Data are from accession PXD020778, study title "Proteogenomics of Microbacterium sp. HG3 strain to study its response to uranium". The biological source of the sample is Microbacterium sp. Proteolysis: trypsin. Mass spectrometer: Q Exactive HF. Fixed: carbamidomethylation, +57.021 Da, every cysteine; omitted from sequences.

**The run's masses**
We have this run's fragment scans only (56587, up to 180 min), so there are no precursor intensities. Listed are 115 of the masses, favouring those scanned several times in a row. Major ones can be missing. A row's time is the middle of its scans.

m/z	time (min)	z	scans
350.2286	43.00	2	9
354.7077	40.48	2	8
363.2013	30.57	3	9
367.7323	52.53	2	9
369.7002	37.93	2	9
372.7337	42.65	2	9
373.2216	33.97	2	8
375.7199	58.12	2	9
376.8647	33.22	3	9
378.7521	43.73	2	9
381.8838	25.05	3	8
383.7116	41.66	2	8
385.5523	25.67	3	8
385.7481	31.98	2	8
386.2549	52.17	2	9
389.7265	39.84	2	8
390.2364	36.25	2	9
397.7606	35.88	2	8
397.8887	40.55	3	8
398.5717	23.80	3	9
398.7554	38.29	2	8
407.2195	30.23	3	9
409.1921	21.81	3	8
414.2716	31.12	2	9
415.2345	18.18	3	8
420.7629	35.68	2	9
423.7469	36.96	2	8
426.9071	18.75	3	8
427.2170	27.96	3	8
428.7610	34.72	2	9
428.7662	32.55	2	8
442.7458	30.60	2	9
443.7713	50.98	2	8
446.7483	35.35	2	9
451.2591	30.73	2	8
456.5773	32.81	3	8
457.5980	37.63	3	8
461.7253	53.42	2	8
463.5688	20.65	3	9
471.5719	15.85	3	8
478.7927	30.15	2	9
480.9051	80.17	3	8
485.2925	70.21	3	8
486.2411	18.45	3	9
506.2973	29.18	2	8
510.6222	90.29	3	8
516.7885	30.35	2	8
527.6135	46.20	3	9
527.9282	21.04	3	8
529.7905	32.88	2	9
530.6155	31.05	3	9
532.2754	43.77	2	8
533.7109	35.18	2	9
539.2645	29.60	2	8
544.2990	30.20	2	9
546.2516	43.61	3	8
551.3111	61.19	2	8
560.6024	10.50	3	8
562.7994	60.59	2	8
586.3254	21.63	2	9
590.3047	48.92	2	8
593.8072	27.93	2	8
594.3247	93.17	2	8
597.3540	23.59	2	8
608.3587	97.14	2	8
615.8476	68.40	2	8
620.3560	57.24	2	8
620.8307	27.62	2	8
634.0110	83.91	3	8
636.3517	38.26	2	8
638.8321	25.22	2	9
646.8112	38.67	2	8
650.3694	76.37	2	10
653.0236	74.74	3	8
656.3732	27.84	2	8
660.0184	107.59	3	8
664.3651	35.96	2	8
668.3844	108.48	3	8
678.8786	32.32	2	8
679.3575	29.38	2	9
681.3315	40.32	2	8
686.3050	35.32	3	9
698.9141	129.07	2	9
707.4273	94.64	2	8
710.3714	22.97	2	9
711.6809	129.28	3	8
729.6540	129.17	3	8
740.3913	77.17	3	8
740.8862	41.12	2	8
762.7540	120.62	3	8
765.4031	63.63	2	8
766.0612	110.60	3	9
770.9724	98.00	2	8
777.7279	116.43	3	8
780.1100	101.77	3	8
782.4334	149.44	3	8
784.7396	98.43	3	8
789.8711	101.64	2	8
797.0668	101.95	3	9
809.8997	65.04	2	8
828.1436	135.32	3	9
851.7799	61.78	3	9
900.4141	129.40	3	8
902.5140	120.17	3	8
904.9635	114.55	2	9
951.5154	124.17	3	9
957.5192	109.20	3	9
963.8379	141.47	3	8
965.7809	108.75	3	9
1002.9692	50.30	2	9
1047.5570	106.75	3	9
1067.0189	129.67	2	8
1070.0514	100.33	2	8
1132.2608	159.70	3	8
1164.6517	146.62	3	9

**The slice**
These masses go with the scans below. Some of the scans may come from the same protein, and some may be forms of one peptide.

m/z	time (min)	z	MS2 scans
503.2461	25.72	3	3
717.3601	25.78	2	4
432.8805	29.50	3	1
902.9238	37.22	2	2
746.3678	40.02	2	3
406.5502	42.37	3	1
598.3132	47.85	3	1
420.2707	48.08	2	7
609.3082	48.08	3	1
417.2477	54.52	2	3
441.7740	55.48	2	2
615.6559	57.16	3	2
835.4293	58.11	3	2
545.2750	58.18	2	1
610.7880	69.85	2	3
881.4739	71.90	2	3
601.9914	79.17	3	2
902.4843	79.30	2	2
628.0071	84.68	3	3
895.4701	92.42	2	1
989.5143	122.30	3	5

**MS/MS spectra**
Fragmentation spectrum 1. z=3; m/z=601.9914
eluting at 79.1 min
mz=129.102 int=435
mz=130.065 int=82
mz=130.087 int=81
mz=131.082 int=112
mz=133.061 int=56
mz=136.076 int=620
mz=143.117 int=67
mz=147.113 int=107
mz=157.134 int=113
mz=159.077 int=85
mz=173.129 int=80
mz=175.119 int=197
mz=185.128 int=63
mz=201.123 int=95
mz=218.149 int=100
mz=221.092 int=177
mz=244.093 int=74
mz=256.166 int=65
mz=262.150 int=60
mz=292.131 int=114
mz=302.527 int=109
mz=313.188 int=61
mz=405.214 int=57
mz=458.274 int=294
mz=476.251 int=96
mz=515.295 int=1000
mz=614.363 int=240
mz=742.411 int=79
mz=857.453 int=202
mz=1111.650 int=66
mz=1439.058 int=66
Leading candidate: YGAIALASSLDQVGPVSR (very high)
Ion assignments: int(AS-CO) = 131.082, immonium Y = 136.076, int(AI-CO) = 157.134, int(AS) = 159.077, int(SL-CO) = 173.129, y1 = 175.119, int(AI) = 185.128, int(SL) = 201.123, b2 = 221.092, int(DQ) = 244.093, int(AIA) = 256.166, y2 = 262.150, b3 = 292.131, int(GAIA) = 313.188, b4 = 405.214, y4 = 458.274, b5 = 476.251, y5 = 515.295, y6 = 614.363, y7 = 742.411, y8 = 857.453

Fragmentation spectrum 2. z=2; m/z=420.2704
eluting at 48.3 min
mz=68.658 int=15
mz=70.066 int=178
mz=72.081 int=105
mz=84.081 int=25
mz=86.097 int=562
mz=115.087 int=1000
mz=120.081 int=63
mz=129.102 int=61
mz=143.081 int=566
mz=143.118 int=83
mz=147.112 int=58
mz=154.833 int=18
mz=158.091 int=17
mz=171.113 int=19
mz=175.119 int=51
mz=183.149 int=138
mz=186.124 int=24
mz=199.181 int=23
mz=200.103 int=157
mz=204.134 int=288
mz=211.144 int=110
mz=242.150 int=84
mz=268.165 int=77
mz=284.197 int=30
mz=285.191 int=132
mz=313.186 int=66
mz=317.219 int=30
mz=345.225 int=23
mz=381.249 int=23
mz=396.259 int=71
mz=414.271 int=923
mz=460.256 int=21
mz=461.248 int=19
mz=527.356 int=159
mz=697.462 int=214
Leading candidate: AAGLIPLGK (very high)
Ion assignments: immonium P = 70.066, immonium K-NH3 = 84.081, immonium L/I = 86.097, a2 = 115.087, y1-H2O = 129.102, b2 = 143.081, int(GL-CO) = 143.118, y1 = 147.112, int(GL) = 171.113, int(IP-CO) = 183.149, y2-H2O = 186.124, b3 = 200.103, y2 = 204.134, int(IP) = 211.144, int(AGL) = 242.150, int(PLG) = 268.165, int(GLI) = 284.197, a4 = 285.191, b4 = 313.186, y3 = 317.219, int(GLIP) = 381.249, y4-H2O = 396.259, y4 = 414.271, y5 = 527.356, y7 = 697.462

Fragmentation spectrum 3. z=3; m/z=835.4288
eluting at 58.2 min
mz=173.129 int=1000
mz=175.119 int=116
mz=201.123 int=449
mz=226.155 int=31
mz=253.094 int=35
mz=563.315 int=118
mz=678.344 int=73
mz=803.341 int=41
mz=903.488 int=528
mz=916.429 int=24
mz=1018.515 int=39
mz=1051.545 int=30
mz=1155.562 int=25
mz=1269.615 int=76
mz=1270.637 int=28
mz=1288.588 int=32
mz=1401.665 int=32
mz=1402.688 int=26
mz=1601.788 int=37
Leading candidate: TVLDSGLLHDAIGGHDPKDSTSLR (high)
Ion assignments: a2 = 173.129, y1 = 175.119, b2 = 201.123, int(PK) = 226.155, int(HD) = 253.094, y5 = 563.315, y6 = 678.344, y8 = 903.488, y9 = 1018.515, b10 = 1051.545, y12 = 1269.615, b16 = 1601.788

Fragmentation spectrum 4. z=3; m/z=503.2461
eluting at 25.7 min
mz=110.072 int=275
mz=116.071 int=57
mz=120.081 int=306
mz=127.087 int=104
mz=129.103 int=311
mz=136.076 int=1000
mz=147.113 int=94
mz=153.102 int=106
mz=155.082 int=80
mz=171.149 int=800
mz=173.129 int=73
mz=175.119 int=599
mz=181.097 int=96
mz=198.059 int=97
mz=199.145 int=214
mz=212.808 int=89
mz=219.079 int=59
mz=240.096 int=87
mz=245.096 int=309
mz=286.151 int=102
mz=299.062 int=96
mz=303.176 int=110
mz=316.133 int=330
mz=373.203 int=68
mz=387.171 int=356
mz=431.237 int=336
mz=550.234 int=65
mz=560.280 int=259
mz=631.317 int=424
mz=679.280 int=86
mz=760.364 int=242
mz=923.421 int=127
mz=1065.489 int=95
Leading candidate: VVPM(ox)AAYEAEQQR (very high)
Ion assignments: immonium Y = 136.076, a2 = 171.149, y1 = 175.119, b2 = 199.145, int(M(ox)A) = 219.079, int(PM(ox)) = 245.096, y2-NH3 = 286.151, y2 = 303.176, int(PM(ox)A) = 316.133, int(PM(ox)AA) = 387.171, y3 = 431.237, int(PM(ox)AAY) = 550.234, y4 = 560.280, y5 = 631.317, int(PM(ox)AAYE) = 679.280, y6 = 760.364, y7 = 923.421, y9 = 1065.489

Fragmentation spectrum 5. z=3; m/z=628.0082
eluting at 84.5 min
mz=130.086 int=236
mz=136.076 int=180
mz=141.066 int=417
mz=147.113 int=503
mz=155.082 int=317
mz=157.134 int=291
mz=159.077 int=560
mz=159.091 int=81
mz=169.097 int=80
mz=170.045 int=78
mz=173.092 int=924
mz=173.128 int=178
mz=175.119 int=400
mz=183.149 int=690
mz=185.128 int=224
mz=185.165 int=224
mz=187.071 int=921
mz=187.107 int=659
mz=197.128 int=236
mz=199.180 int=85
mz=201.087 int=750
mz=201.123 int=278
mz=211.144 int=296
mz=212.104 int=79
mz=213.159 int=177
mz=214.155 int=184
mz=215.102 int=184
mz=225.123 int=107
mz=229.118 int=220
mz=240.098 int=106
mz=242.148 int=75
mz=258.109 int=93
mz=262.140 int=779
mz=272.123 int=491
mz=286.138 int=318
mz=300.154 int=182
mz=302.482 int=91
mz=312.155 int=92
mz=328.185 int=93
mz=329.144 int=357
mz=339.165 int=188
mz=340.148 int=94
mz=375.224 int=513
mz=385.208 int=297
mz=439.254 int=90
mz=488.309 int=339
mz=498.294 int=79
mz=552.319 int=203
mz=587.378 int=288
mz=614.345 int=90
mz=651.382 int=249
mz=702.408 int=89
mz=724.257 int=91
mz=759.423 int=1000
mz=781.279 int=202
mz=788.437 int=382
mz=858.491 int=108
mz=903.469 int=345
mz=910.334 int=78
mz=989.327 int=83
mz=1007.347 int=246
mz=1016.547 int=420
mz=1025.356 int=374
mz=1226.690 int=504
Leading candidate: AEQLDVPILDHVYITR (very high)
Ion assignments: immonium Y = 136.076, a2 = 173.092, y1 = 175.119, b2 = 201.087, int(DVP) = 312.155, int(LDV) = 328.185, b3 = 329.144, int(PILD) = 439.254, y4 = 552.319, y5 = 651.382, y6 = 788.437, y7 = 903.469, y8 = 1016.547, y10 = 1226.690

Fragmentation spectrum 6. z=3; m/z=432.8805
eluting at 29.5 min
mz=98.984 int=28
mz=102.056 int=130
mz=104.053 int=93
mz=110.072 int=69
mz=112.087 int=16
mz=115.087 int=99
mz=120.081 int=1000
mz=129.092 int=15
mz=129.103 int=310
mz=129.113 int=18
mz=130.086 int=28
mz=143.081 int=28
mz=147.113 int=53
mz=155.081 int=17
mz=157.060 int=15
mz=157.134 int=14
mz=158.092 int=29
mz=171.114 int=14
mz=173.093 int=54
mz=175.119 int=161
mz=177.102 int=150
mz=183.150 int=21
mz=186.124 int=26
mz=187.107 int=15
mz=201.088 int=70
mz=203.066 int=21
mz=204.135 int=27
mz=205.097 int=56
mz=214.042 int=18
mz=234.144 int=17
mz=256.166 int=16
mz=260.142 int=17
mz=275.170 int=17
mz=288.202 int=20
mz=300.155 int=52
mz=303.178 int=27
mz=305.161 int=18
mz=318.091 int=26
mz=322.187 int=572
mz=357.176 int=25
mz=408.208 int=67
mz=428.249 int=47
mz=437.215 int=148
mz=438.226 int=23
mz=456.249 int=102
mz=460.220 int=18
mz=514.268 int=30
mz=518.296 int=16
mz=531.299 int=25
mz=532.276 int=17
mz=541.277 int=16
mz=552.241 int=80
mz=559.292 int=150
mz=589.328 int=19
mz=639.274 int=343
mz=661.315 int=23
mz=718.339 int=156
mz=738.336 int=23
Leading candidate: MKAEVVSDDFR (very high)
Ion assignments: immonium E = 102.056, immonium M = 104.053, immonium R-NH3 = 112.087, immonium F = 120.081, immonium R = 129.113, y1-NH3 = 158.092, int(AE-CO) = 173.093, y1 = 175.119, int(VS) = 187.107, int(AE) = 201.088, int(SD) = 203.066, b2 = 260.142, int(AEV) = 300.155, y2-NH3 = 305.161, int(SDD) = 318.091, y2 = 322.187, int(KAEV) = 428.249, y3 = 437.215, b4 = 460.220, a5 = 531.299, b5-H2O = 541.277, y4 = 552.241, b5 = 559.292, y5 = 639.274, y6 = 738.336

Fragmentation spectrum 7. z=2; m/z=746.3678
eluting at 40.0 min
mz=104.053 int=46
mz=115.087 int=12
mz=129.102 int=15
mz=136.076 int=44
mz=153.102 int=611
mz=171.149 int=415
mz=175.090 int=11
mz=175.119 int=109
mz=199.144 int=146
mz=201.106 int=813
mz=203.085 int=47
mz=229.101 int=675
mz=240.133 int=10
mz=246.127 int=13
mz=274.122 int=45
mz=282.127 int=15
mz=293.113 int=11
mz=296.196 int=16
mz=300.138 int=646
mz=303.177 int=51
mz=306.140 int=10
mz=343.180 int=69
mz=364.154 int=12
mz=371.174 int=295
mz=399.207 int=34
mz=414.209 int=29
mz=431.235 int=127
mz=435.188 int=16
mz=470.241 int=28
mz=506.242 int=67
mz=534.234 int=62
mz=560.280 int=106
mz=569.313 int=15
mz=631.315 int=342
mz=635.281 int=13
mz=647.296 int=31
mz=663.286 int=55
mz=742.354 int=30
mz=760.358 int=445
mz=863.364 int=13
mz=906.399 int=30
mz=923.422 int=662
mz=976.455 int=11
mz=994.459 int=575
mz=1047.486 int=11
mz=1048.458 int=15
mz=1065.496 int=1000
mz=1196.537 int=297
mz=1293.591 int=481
Compared with scan 4, this peptide measures about 16.00 Da lighter. Recurring here: that scan's y1, y2, y3, y4, y5, y6, y7 and y9.
Leading candidate: VVPMAAYEAEQQR (very high)
Ion assignments: immonium M = 104.053, immonium Y = 136.076, a2 = 171.149, int(MA-CO) = 175.090, y1 = 175.119, b2 = 199.144, int(PM-CO) = 201.106, int(MA) = 203.085, int(PM) = 229.101, int(MAA) = 274.122, int(YE) = 293.113, b3 = 296.196, int(PMA) = 300.138, y2 = 303.177, int(PMAA) = 371.174, int(VPMA) = 399.207, y3-NH3 = 414.209, y3 = 431.235, int(AAYE) = 435.188, y4 = 560.280, b6 = 569.313, y5 = 631.315, y11++ = 647.296, y6-H2O = 742.354, y6 = 760.358, y7-NH3 = 906.399, y7 = 923.422, y8-H2O = 976.455, y8 = 994.459, y9-H2O = 1047.486, y9 = 1065.496, y10 = 1196.537, y11 = 1293.591

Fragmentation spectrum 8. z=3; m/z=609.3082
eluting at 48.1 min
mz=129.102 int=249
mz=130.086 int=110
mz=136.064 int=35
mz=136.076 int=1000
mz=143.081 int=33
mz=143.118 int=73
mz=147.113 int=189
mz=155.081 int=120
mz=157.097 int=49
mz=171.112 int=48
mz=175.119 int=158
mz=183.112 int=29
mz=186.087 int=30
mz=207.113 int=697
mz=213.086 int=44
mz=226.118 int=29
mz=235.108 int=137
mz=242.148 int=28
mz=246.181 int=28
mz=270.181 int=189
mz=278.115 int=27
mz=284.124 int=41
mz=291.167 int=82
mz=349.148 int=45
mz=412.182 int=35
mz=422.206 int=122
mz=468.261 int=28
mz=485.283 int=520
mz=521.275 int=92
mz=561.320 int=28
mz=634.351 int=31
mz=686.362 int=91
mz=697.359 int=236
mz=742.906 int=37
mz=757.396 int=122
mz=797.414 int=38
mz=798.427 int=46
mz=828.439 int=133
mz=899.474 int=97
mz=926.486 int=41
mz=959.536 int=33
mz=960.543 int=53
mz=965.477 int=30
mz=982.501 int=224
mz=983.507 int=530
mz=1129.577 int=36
Leading candidate: RWTIEAAATEPDPAAAR (high)
Ion assignments: y1 = 175.119, int(DPA) = 284.124, y5-NH3 = 468.261, y5 = 485.283, b5 = 686.362, y7 = 697.359, b6 = 757.396, b7 = 828.439, b8 = 899.474, b9-H2O = 982.501, b9-NH3 = 983.507, b10 = 1129.577

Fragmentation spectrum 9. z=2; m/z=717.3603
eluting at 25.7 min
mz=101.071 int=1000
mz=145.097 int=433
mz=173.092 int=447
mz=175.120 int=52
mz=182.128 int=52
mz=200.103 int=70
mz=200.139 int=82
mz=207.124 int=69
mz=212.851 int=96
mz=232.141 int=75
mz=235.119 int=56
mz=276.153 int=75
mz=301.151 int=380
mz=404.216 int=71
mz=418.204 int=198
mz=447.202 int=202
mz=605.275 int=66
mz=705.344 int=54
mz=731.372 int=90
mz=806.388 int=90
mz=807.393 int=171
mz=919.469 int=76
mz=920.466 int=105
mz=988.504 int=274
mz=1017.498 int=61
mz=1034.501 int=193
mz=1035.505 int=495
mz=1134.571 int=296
Leading candidate: TAQVDLTETAQEK (very high)
Ion assignments: immonium Q = 101.071, a2 = 145.097, b2 = 173.092, y2 = 276.153, b3 = 301.151, y3 = 404.216, y6 = 705.344, y7 = 806.388, y8 = 919.469, y9 = 1034.501

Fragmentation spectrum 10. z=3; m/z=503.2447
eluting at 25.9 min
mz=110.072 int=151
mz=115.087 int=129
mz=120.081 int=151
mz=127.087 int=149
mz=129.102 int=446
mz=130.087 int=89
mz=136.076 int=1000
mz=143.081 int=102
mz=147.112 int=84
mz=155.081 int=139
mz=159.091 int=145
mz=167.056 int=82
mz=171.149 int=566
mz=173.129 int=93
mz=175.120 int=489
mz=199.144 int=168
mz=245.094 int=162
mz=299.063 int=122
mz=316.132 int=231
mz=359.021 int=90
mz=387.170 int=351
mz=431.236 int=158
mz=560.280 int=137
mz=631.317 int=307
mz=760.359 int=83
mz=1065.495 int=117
The same precursor as scan 4 and at about the same time. Recurring here: scan 4's b2, y1, y3, y4, y5, y6 and y9.
Leading candidate: VVPM(ox)AAYEAEQQR (very high)
Ion assignments: int(AA-CO) = 115.087, immonium Y = 136.076, int(AA) = 143.081, a2 = 171.149, y1 = 175.120, b2 = 199.144, int(PM(ox)) = 245.094, int(PM(ox)A) = 316.132, int(PM(ox)AA) = 387.170, y3 = 431.236, y4 = 560.280, y5 = 631.317, y6 = 760.359, y9 = 1065.495

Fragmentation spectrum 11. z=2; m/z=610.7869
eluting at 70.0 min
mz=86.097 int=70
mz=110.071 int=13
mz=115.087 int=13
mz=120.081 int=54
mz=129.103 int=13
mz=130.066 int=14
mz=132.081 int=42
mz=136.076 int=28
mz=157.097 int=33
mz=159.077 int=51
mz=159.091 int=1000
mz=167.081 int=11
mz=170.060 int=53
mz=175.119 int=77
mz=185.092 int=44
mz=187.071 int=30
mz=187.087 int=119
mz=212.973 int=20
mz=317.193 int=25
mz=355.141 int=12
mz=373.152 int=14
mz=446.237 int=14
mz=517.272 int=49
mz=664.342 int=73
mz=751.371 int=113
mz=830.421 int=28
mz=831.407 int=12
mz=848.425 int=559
Leading candidate: DAWPSFAEAAR (very high)
Ion assignments: immonium F = 120.081, int(PS-CO) = 157.097, a2 = 159.077, immonium W = 159.091, int(PS-H2O) = 167.081, y1 = 175.119, int(PS) = 185.092, b2 = 187.071, y3 = 317.193, b3-H2O = 355.141, b3 = 373.152, y4 = 446.237, y5 = 517.272, y6 = 664.342, y7 = 751.371, y8-H2O = 830.421, y8-NH3 = 831.407, y8 = 848.425

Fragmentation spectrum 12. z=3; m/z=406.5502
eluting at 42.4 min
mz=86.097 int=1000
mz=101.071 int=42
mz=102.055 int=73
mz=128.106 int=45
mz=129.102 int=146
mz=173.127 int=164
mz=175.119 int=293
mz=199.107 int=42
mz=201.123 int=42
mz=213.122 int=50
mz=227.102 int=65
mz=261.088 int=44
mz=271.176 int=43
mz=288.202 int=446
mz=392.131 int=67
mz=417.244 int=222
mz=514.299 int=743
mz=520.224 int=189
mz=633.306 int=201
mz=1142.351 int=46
Leading candidate: KMMEIAPELR (very high)
Ion assignments: immonium L/I = 86.097, immonium E = 102.055, y1 = 175.119, int(PE-CO) = 199.107, int(PE) = 227.102, int(ME) = 261.088, y2-NH3 = 271.176, y2 = 288.202, int(MME) = 392.131, y3 = 417.244, y4 = 514.299, b4 = 520.224, b5 = 633.306

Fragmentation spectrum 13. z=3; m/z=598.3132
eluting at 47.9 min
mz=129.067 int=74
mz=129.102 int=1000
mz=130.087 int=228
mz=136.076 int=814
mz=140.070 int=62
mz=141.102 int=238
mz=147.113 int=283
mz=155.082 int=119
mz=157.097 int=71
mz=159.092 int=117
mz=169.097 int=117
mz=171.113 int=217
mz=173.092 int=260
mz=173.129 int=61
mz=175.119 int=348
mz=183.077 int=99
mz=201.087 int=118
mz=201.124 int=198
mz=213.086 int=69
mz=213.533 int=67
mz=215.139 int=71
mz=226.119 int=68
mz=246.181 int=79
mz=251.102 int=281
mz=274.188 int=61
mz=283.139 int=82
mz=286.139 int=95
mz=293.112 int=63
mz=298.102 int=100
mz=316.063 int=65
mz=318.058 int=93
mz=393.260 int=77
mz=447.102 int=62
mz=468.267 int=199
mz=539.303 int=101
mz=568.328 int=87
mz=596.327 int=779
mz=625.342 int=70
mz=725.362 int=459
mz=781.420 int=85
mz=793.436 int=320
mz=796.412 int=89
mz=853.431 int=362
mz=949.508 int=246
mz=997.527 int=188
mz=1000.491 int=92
Leading candidate: VALHFGPAFGAEGAGHVR (very high)
Ion assignments: b2 = 171.113, y1 = 175.119, int(GPA) = 226.119, y2 = 274.188, y4 = 468.267, y5 = 539.303, b5 = 568.328, y6 = 596.327, b6 = 625.342, y7 = 725.362, b8 = 793.436, y8 = 796.412, y9 = 853.431, b10 = 997.527, y10 = 1000.491

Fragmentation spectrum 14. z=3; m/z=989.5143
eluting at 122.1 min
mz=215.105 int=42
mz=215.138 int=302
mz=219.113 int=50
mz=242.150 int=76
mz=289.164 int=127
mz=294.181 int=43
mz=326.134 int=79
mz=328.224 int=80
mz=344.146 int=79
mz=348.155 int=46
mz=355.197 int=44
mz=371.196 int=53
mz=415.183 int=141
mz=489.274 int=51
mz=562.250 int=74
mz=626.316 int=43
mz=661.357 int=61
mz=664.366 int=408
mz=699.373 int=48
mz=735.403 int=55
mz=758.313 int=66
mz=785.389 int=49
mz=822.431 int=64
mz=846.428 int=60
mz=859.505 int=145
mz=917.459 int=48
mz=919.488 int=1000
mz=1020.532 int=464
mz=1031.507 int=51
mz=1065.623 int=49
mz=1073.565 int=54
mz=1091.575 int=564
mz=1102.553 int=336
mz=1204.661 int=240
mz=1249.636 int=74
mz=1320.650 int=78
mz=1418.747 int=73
Leading candidate: TLIQQDFANAFAEVDVIATPSAPTTAFK (very high)
Ion assignments: int(VD) = 215.105, b2 = 215.138, int(FA) = 219.113, int(IQ) = 242.150, y2 = 294.181, int(EVD-H2O) = 326.134, b3 = 328.224, int(EVD) = 344.146, int(FAE) = 348.155, int(AEVD) = 415.183, y6 = 664.366, b6 = 699.373, y7 = 735.403, y8 = 822.431, b7 = 846.428, b8 = 917.459, y9 = 919.488, y10 = 1020.532, b9 = 1031.507, y11-H2O = 1073.565, y11 = 1091.575, b10 = 1102.553, y12 = 1204.661, b11 = 1249.636, b12 = 1320.650, y14 = 1418.747

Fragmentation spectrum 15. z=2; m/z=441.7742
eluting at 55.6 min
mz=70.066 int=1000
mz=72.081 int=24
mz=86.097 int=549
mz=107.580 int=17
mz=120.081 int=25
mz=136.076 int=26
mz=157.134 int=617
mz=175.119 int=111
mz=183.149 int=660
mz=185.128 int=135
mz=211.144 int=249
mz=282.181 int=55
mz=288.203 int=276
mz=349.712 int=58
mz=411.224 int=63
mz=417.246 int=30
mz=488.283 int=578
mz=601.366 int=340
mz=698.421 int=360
Leading candidate: ALPLAELR (very high)
Ion assignments: immonium P = 70.066, immonium L/I = 86.097, a2 = 157.134, y1 = 175.119, int(LP-CO) = 183.149, b2 = 185.128, int(LP) = 211.144, b3 = 282.181, y2 = 288.203, y6++ = 349.712, int(PLAE) = 411.224, y3 = 417.246, y4 = 488.283, y5 = 601.366, y6 = 698.421

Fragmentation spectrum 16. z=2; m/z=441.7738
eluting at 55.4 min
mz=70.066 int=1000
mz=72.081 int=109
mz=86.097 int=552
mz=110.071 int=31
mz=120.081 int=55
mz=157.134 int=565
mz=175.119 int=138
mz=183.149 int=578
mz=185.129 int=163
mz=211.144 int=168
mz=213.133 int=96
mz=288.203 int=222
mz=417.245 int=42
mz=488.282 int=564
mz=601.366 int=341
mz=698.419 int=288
The same precursor as scan 15 and at about the same time. The peaks in common include that scan's b2, y1, y2, y3, y4, y5 and y6.
Leading candidate: ALPLAELR (very high)
Ion assignments: immonium P = 70.066, immonium L/I = 86.097, a2 = 157.134, y1 = 175.119, int(LP-CO) = 183.149, b2 = 185.129, int(LP) = 211.144, y2 = 288.203, y3 = 417.245, y4 = 488.282, y5 = 601.366, y6 = 698.419

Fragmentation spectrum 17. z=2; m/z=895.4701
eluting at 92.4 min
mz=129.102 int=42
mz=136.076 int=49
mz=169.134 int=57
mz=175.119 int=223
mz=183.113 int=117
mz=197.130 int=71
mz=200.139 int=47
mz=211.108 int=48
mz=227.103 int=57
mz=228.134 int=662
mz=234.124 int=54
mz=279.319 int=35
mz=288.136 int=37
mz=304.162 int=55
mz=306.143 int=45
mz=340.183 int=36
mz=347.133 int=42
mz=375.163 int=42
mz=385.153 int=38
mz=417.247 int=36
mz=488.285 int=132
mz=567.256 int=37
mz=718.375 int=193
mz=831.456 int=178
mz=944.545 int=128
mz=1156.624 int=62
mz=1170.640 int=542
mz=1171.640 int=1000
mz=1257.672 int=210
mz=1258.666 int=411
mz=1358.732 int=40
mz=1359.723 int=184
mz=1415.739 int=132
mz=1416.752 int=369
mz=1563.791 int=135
Leading candidate: LNFGTSPEILTEAIER (very high)
Ion assignments: y1 = 175.119, a2 = 200.139, b2-NH3 = 211.108, int(PE) = 227.103, b2 = 228.134, int(FGT-H2O) = 288.136, y2 = 304.162, int(FGT) = 306.143, y3 = 417.247, y4 = 488.285, y6 = 718.375, y7 = 831.456, y8 = 944.545, y10 = 1170.640, y11 = 1257.672, y12 = 1358.732, y13 = 1415.739

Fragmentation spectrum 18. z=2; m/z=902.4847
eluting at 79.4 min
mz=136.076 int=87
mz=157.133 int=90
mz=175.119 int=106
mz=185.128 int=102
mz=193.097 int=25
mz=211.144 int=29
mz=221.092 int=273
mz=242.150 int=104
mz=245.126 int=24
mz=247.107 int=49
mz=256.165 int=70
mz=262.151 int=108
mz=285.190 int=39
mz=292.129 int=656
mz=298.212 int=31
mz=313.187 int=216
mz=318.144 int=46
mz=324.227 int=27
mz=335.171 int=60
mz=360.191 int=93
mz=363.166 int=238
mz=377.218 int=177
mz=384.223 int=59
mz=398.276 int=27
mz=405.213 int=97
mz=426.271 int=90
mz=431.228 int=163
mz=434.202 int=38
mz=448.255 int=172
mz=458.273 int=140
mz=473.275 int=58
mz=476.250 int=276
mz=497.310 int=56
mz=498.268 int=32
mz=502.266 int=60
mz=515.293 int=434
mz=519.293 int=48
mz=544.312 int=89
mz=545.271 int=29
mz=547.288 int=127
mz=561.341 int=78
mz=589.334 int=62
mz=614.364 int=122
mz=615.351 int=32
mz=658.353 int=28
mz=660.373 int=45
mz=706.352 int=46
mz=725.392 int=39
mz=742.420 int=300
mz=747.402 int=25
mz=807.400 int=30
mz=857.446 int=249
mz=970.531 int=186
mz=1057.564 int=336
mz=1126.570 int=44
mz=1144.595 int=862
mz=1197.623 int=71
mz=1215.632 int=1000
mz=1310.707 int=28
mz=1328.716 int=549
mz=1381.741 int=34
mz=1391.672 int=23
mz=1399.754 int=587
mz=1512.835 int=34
Same neutral mass as scan 1, in a different charge state and at about the same time. The peaks in common include scan 1's b5, y1, y2, y4, y5, y6, y7 and y8.
Leading candidate: YGAIALASSLDQVGPVSR (very high)
Ion assignments: immonium Y = 136.076, int(AI-CO) = 157.133, y1 = 175.119, int(AI) = 185.128, a2 = 193.097, b2 = 221.092, int(GAI) = 242.150, y2-NH3 = 245.126, int(AIA) = 256.165, y2 = 262.151, b3 = 292.129, int(IAL) = 298.212, int(GAIA) = 313.187, a4 = 377.218, b4 = 405.213, a5 = 448.255, y4 = 458.273, b5 = 476.250, y5-NH3 = 498.268, y5 = 515.293, a6 = 561.341, b6 = 589.334, y6 = 614.364, b7 = 660.373, y7-NH3 = 725.392, y7 = 742.420, b8 = 747.402, y8 = 857.446, y9 = 970.531, y10 = 1057.564, y11 = 1144.595, y12-H2O = 1197.623, y12 = 1215.632, y13-H2O = 1310.707, y13 = 1328.716, y14-H2O = 1381.741, y14 = 1399.754, y15 = 1512.835

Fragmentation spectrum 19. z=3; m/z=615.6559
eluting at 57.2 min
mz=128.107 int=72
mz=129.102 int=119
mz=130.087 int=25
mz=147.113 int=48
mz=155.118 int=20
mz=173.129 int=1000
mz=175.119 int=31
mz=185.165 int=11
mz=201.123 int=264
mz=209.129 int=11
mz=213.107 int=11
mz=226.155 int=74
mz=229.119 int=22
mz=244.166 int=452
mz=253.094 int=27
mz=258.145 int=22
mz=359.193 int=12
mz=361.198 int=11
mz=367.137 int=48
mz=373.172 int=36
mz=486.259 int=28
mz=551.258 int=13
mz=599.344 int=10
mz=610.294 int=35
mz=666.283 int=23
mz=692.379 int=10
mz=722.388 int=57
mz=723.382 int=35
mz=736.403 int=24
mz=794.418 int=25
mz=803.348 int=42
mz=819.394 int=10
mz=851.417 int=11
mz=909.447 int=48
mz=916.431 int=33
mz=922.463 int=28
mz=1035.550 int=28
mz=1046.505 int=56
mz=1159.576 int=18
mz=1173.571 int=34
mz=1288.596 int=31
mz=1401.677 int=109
Compared with scan 3, this peptide measures about 659.32 Da lighter. The peaks in common include that scan's b2. Moved by the same mass: that scan's y8 to 244.166 (y2 here), y9 to 359.193 (y3 here), y12 to 610.294 (y6 here).
Leading candidate: TVLDSGLLHDAIGGHDPK (very high)
Ion assignments: y1-H2O = 129.102, y1-NH3 = 130.087, y1 = 147.113, a2 = 173.129, b2 = 201.123, y2-H2O = 226.155, int(LD) = 229.119, y2 = 244.166, int(HD) = 253.094, int(SGL) = 258.145, y3 = 359.193, int(GGHD) = 367.137, int(LDSG) = 373.172, y6 = 610.294, y7 = 723.382, y8 = 794.418, y9 = 909.447, y10 = 1046.505, y11 = 1159.576

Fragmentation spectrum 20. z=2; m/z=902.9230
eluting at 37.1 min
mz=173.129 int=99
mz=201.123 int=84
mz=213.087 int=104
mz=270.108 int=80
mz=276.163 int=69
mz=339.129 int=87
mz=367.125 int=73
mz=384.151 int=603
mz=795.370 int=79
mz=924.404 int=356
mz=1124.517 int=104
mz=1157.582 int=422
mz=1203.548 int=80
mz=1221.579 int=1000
Leading candidate: VTPDGNPTVEDVM(ox)SATR (high)
Ion assignments: a2 = 173.129, b2 = 201.123, int(PD) = 213.087, int(PDG) = 270.108, y2 = 276.163, int(PDGN) = 384.151, y7 = 795.370, y8 = 924.404, y10 = 1124.517, y11-CH4SO = 1157.582, y11-H2O = 1203.548, y11 = 1221.579

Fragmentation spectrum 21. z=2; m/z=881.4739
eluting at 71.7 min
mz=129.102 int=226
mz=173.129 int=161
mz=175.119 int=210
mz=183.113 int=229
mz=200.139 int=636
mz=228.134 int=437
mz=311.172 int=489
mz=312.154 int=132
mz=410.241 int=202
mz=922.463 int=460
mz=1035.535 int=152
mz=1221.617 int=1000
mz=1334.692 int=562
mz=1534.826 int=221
Leading candidate: QVTVLGEIFGKQDEAK (high)
Ion assignments: y1-H2O = 129.102, a2 = 200.139, b2 = 228.134, b3-H2O = 311.172, b3-NH3 = 312.154, b4-H2O = 410.241, y8 = 922.463, y9 = 1035.535, y11 = 1221.617, y12 = 1334.692, y14 = 1534.826

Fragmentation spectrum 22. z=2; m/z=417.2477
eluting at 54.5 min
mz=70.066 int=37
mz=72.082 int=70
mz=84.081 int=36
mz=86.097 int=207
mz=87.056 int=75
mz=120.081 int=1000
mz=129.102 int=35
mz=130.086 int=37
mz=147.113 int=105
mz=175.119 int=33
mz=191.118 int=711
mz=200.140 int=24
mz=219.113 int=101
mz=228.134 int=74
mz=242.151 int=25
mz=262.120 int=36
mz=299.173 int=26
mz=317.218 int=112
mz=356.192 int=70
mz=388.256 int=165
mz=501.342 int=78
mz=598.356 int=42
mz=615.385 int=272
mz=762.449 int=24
Leading candidate: AFNLAGLK (very high)
Ion assignments: immonium K-NH3 = 84.081, immonium L/I = 86.097, immonium N = 87.056, immonium F = 120.081, y1-H2O = 129.102, y1-NH3 = 130.086, y1 = 147.113, a2 = 191.118, int(NL-CO) = 200.140, b2 = 219.113, int(NL) = 228.134, int(LAG) = 242.151, int(FN) = 262.120, int(NLA) = 299.173, y3 = 317.218, int(NLAG) = 356.192, y4 = 388.256, y5 = 501.342, y6-NH3 = 598.356, y6 = 615.385, y7 = 762.449

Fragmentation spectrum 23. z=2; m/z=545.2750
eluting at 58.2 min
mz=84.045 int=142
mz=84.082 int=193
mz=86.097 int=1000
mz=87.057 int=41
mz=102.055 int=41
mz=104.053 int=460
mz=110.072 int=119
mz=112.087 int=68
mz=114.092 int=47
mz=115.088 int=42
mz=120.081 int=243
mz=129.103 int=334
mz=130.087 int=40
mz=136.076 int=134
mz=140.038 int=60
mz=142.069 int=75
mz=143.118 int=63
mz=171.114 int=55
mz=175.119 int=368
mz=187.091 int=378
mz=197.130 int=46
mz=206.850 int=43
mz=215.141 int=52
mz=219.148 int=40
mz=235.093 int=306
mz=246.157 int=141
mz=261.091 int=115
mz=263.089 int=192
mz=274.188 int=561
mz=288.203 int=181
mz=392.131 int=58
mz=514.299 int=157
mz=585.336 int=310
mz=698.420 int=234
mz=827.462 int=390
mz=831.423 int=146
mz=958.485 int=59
Compared with scan 12, the neutral mass is about 128.09 Da lighter. Shared peaks include scan 12's y1, y2 and y4. Shifted by that mass: that scan's b4 to 392.131 (b3 here).
Leading candidate: MMEIAPELR (very high)
Ion assignments: immonium E-H2O = 84.045, immonium L/I = 86.097, immonium E = 102.055, immonium M = 104.053, immonium R-NH3 = 112.087, y1 = 175.119, a2 = 235.093, int(ME) = 261.091, b2 = 263.089, y2 = 288.203, b3 = 392.131, y4 = 514.299, y5 = 585.336, y6 = 698.420, y7 = 827.462

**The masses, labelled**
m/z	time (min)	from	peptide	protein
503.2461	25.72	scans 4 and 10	VVPM(ox)AAYEAEQQR	yidC
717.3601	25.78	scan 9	TAQVDLTETAQEK	-
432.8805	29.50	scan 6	MKAEVVSDDFR	-
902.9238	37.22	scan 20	VTPDGNPTVEDVM(ox)SATR	gatA
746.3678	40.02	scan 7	VVPMAAYEAEQQR	yidC
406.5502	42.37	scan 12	KMMEIAPELR	yidC
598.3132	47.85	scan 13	VALHFGPAFGAEGAGHVR	Aminotransferase class I/II-fold pyridoxal phosphate-dependent enzyme (A0ACD4BAS5)
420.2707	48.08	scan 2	AAGLIPLGK	a variant or close relative of gatA
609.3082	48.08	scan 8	RWTIEAAATEPDPAAAR	-
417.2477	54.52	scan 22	AFNLAGLK	Aminotransferase class I/II-fold pyridoxal phosphate-dependent enzyme (A0ACD4BAS5)
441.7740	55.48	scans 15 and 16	ALPLAELR	Aminotransferase class I/II-fold pyridoxal phosphate-dependent enzyme (A0ACD4BAS5)
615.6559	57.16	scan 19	TVLDSGLLHDAIGGHDPK	gatA
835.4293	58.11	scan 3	TVLDSGLLHDAIGGHDPKDSTSLR	gatA
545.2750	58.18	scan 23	MMEIAPELR	yidC
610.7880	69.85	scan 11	DAWPSFAEAAR	gatA
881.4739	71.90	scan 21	QVTVLGEIFGKQDEAK	-
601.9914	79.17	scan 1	YGAIALASSLDQVGPVSR	gatA
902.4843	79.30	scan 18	YGAIALASSLDQVGPVSR	gatA
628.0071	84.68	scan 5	AEQLDVPILDHVYITR	-
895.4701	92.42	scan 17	LNFGTSPEILTEAIER	Aminotransferase class I/II-fold pyridoxal phosphate-dependent enzyme (A0ACD4BAS5)
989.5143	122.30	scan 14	TLIQQDFANAFAEVDVIATPSAPTTAFK	gatA

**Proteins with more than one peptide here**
- Scans 1, 2, 3, 11, 14, 18, 19 and 20: 7 peptides of Glutamyl-tRNA(Gln) amidotransferase subunit A (gatA, A0AAJ5VE89, Microbacterium maritypicum) or of its close relatives.
- Scans 4, 7, 10, 12 and 23: 3 peptides of Membrane protein insertase YidC (yidC, A0AAD3ZX60, Microbacterium maritypicum). These scans cover residues 87-96 and 313-325 of its 356 residues.
- Scans 13, 15, 16, 17 and 22: 4 peptides of Aminotransferase class I/II-fold pyridoxal phosphate-dependent enzyme (NMQ05_08085, A0ACD4BAS5, Microbacterium maritypicum). These scans cover residues 6-13, 232-239 and 344-377 of its 384 residues.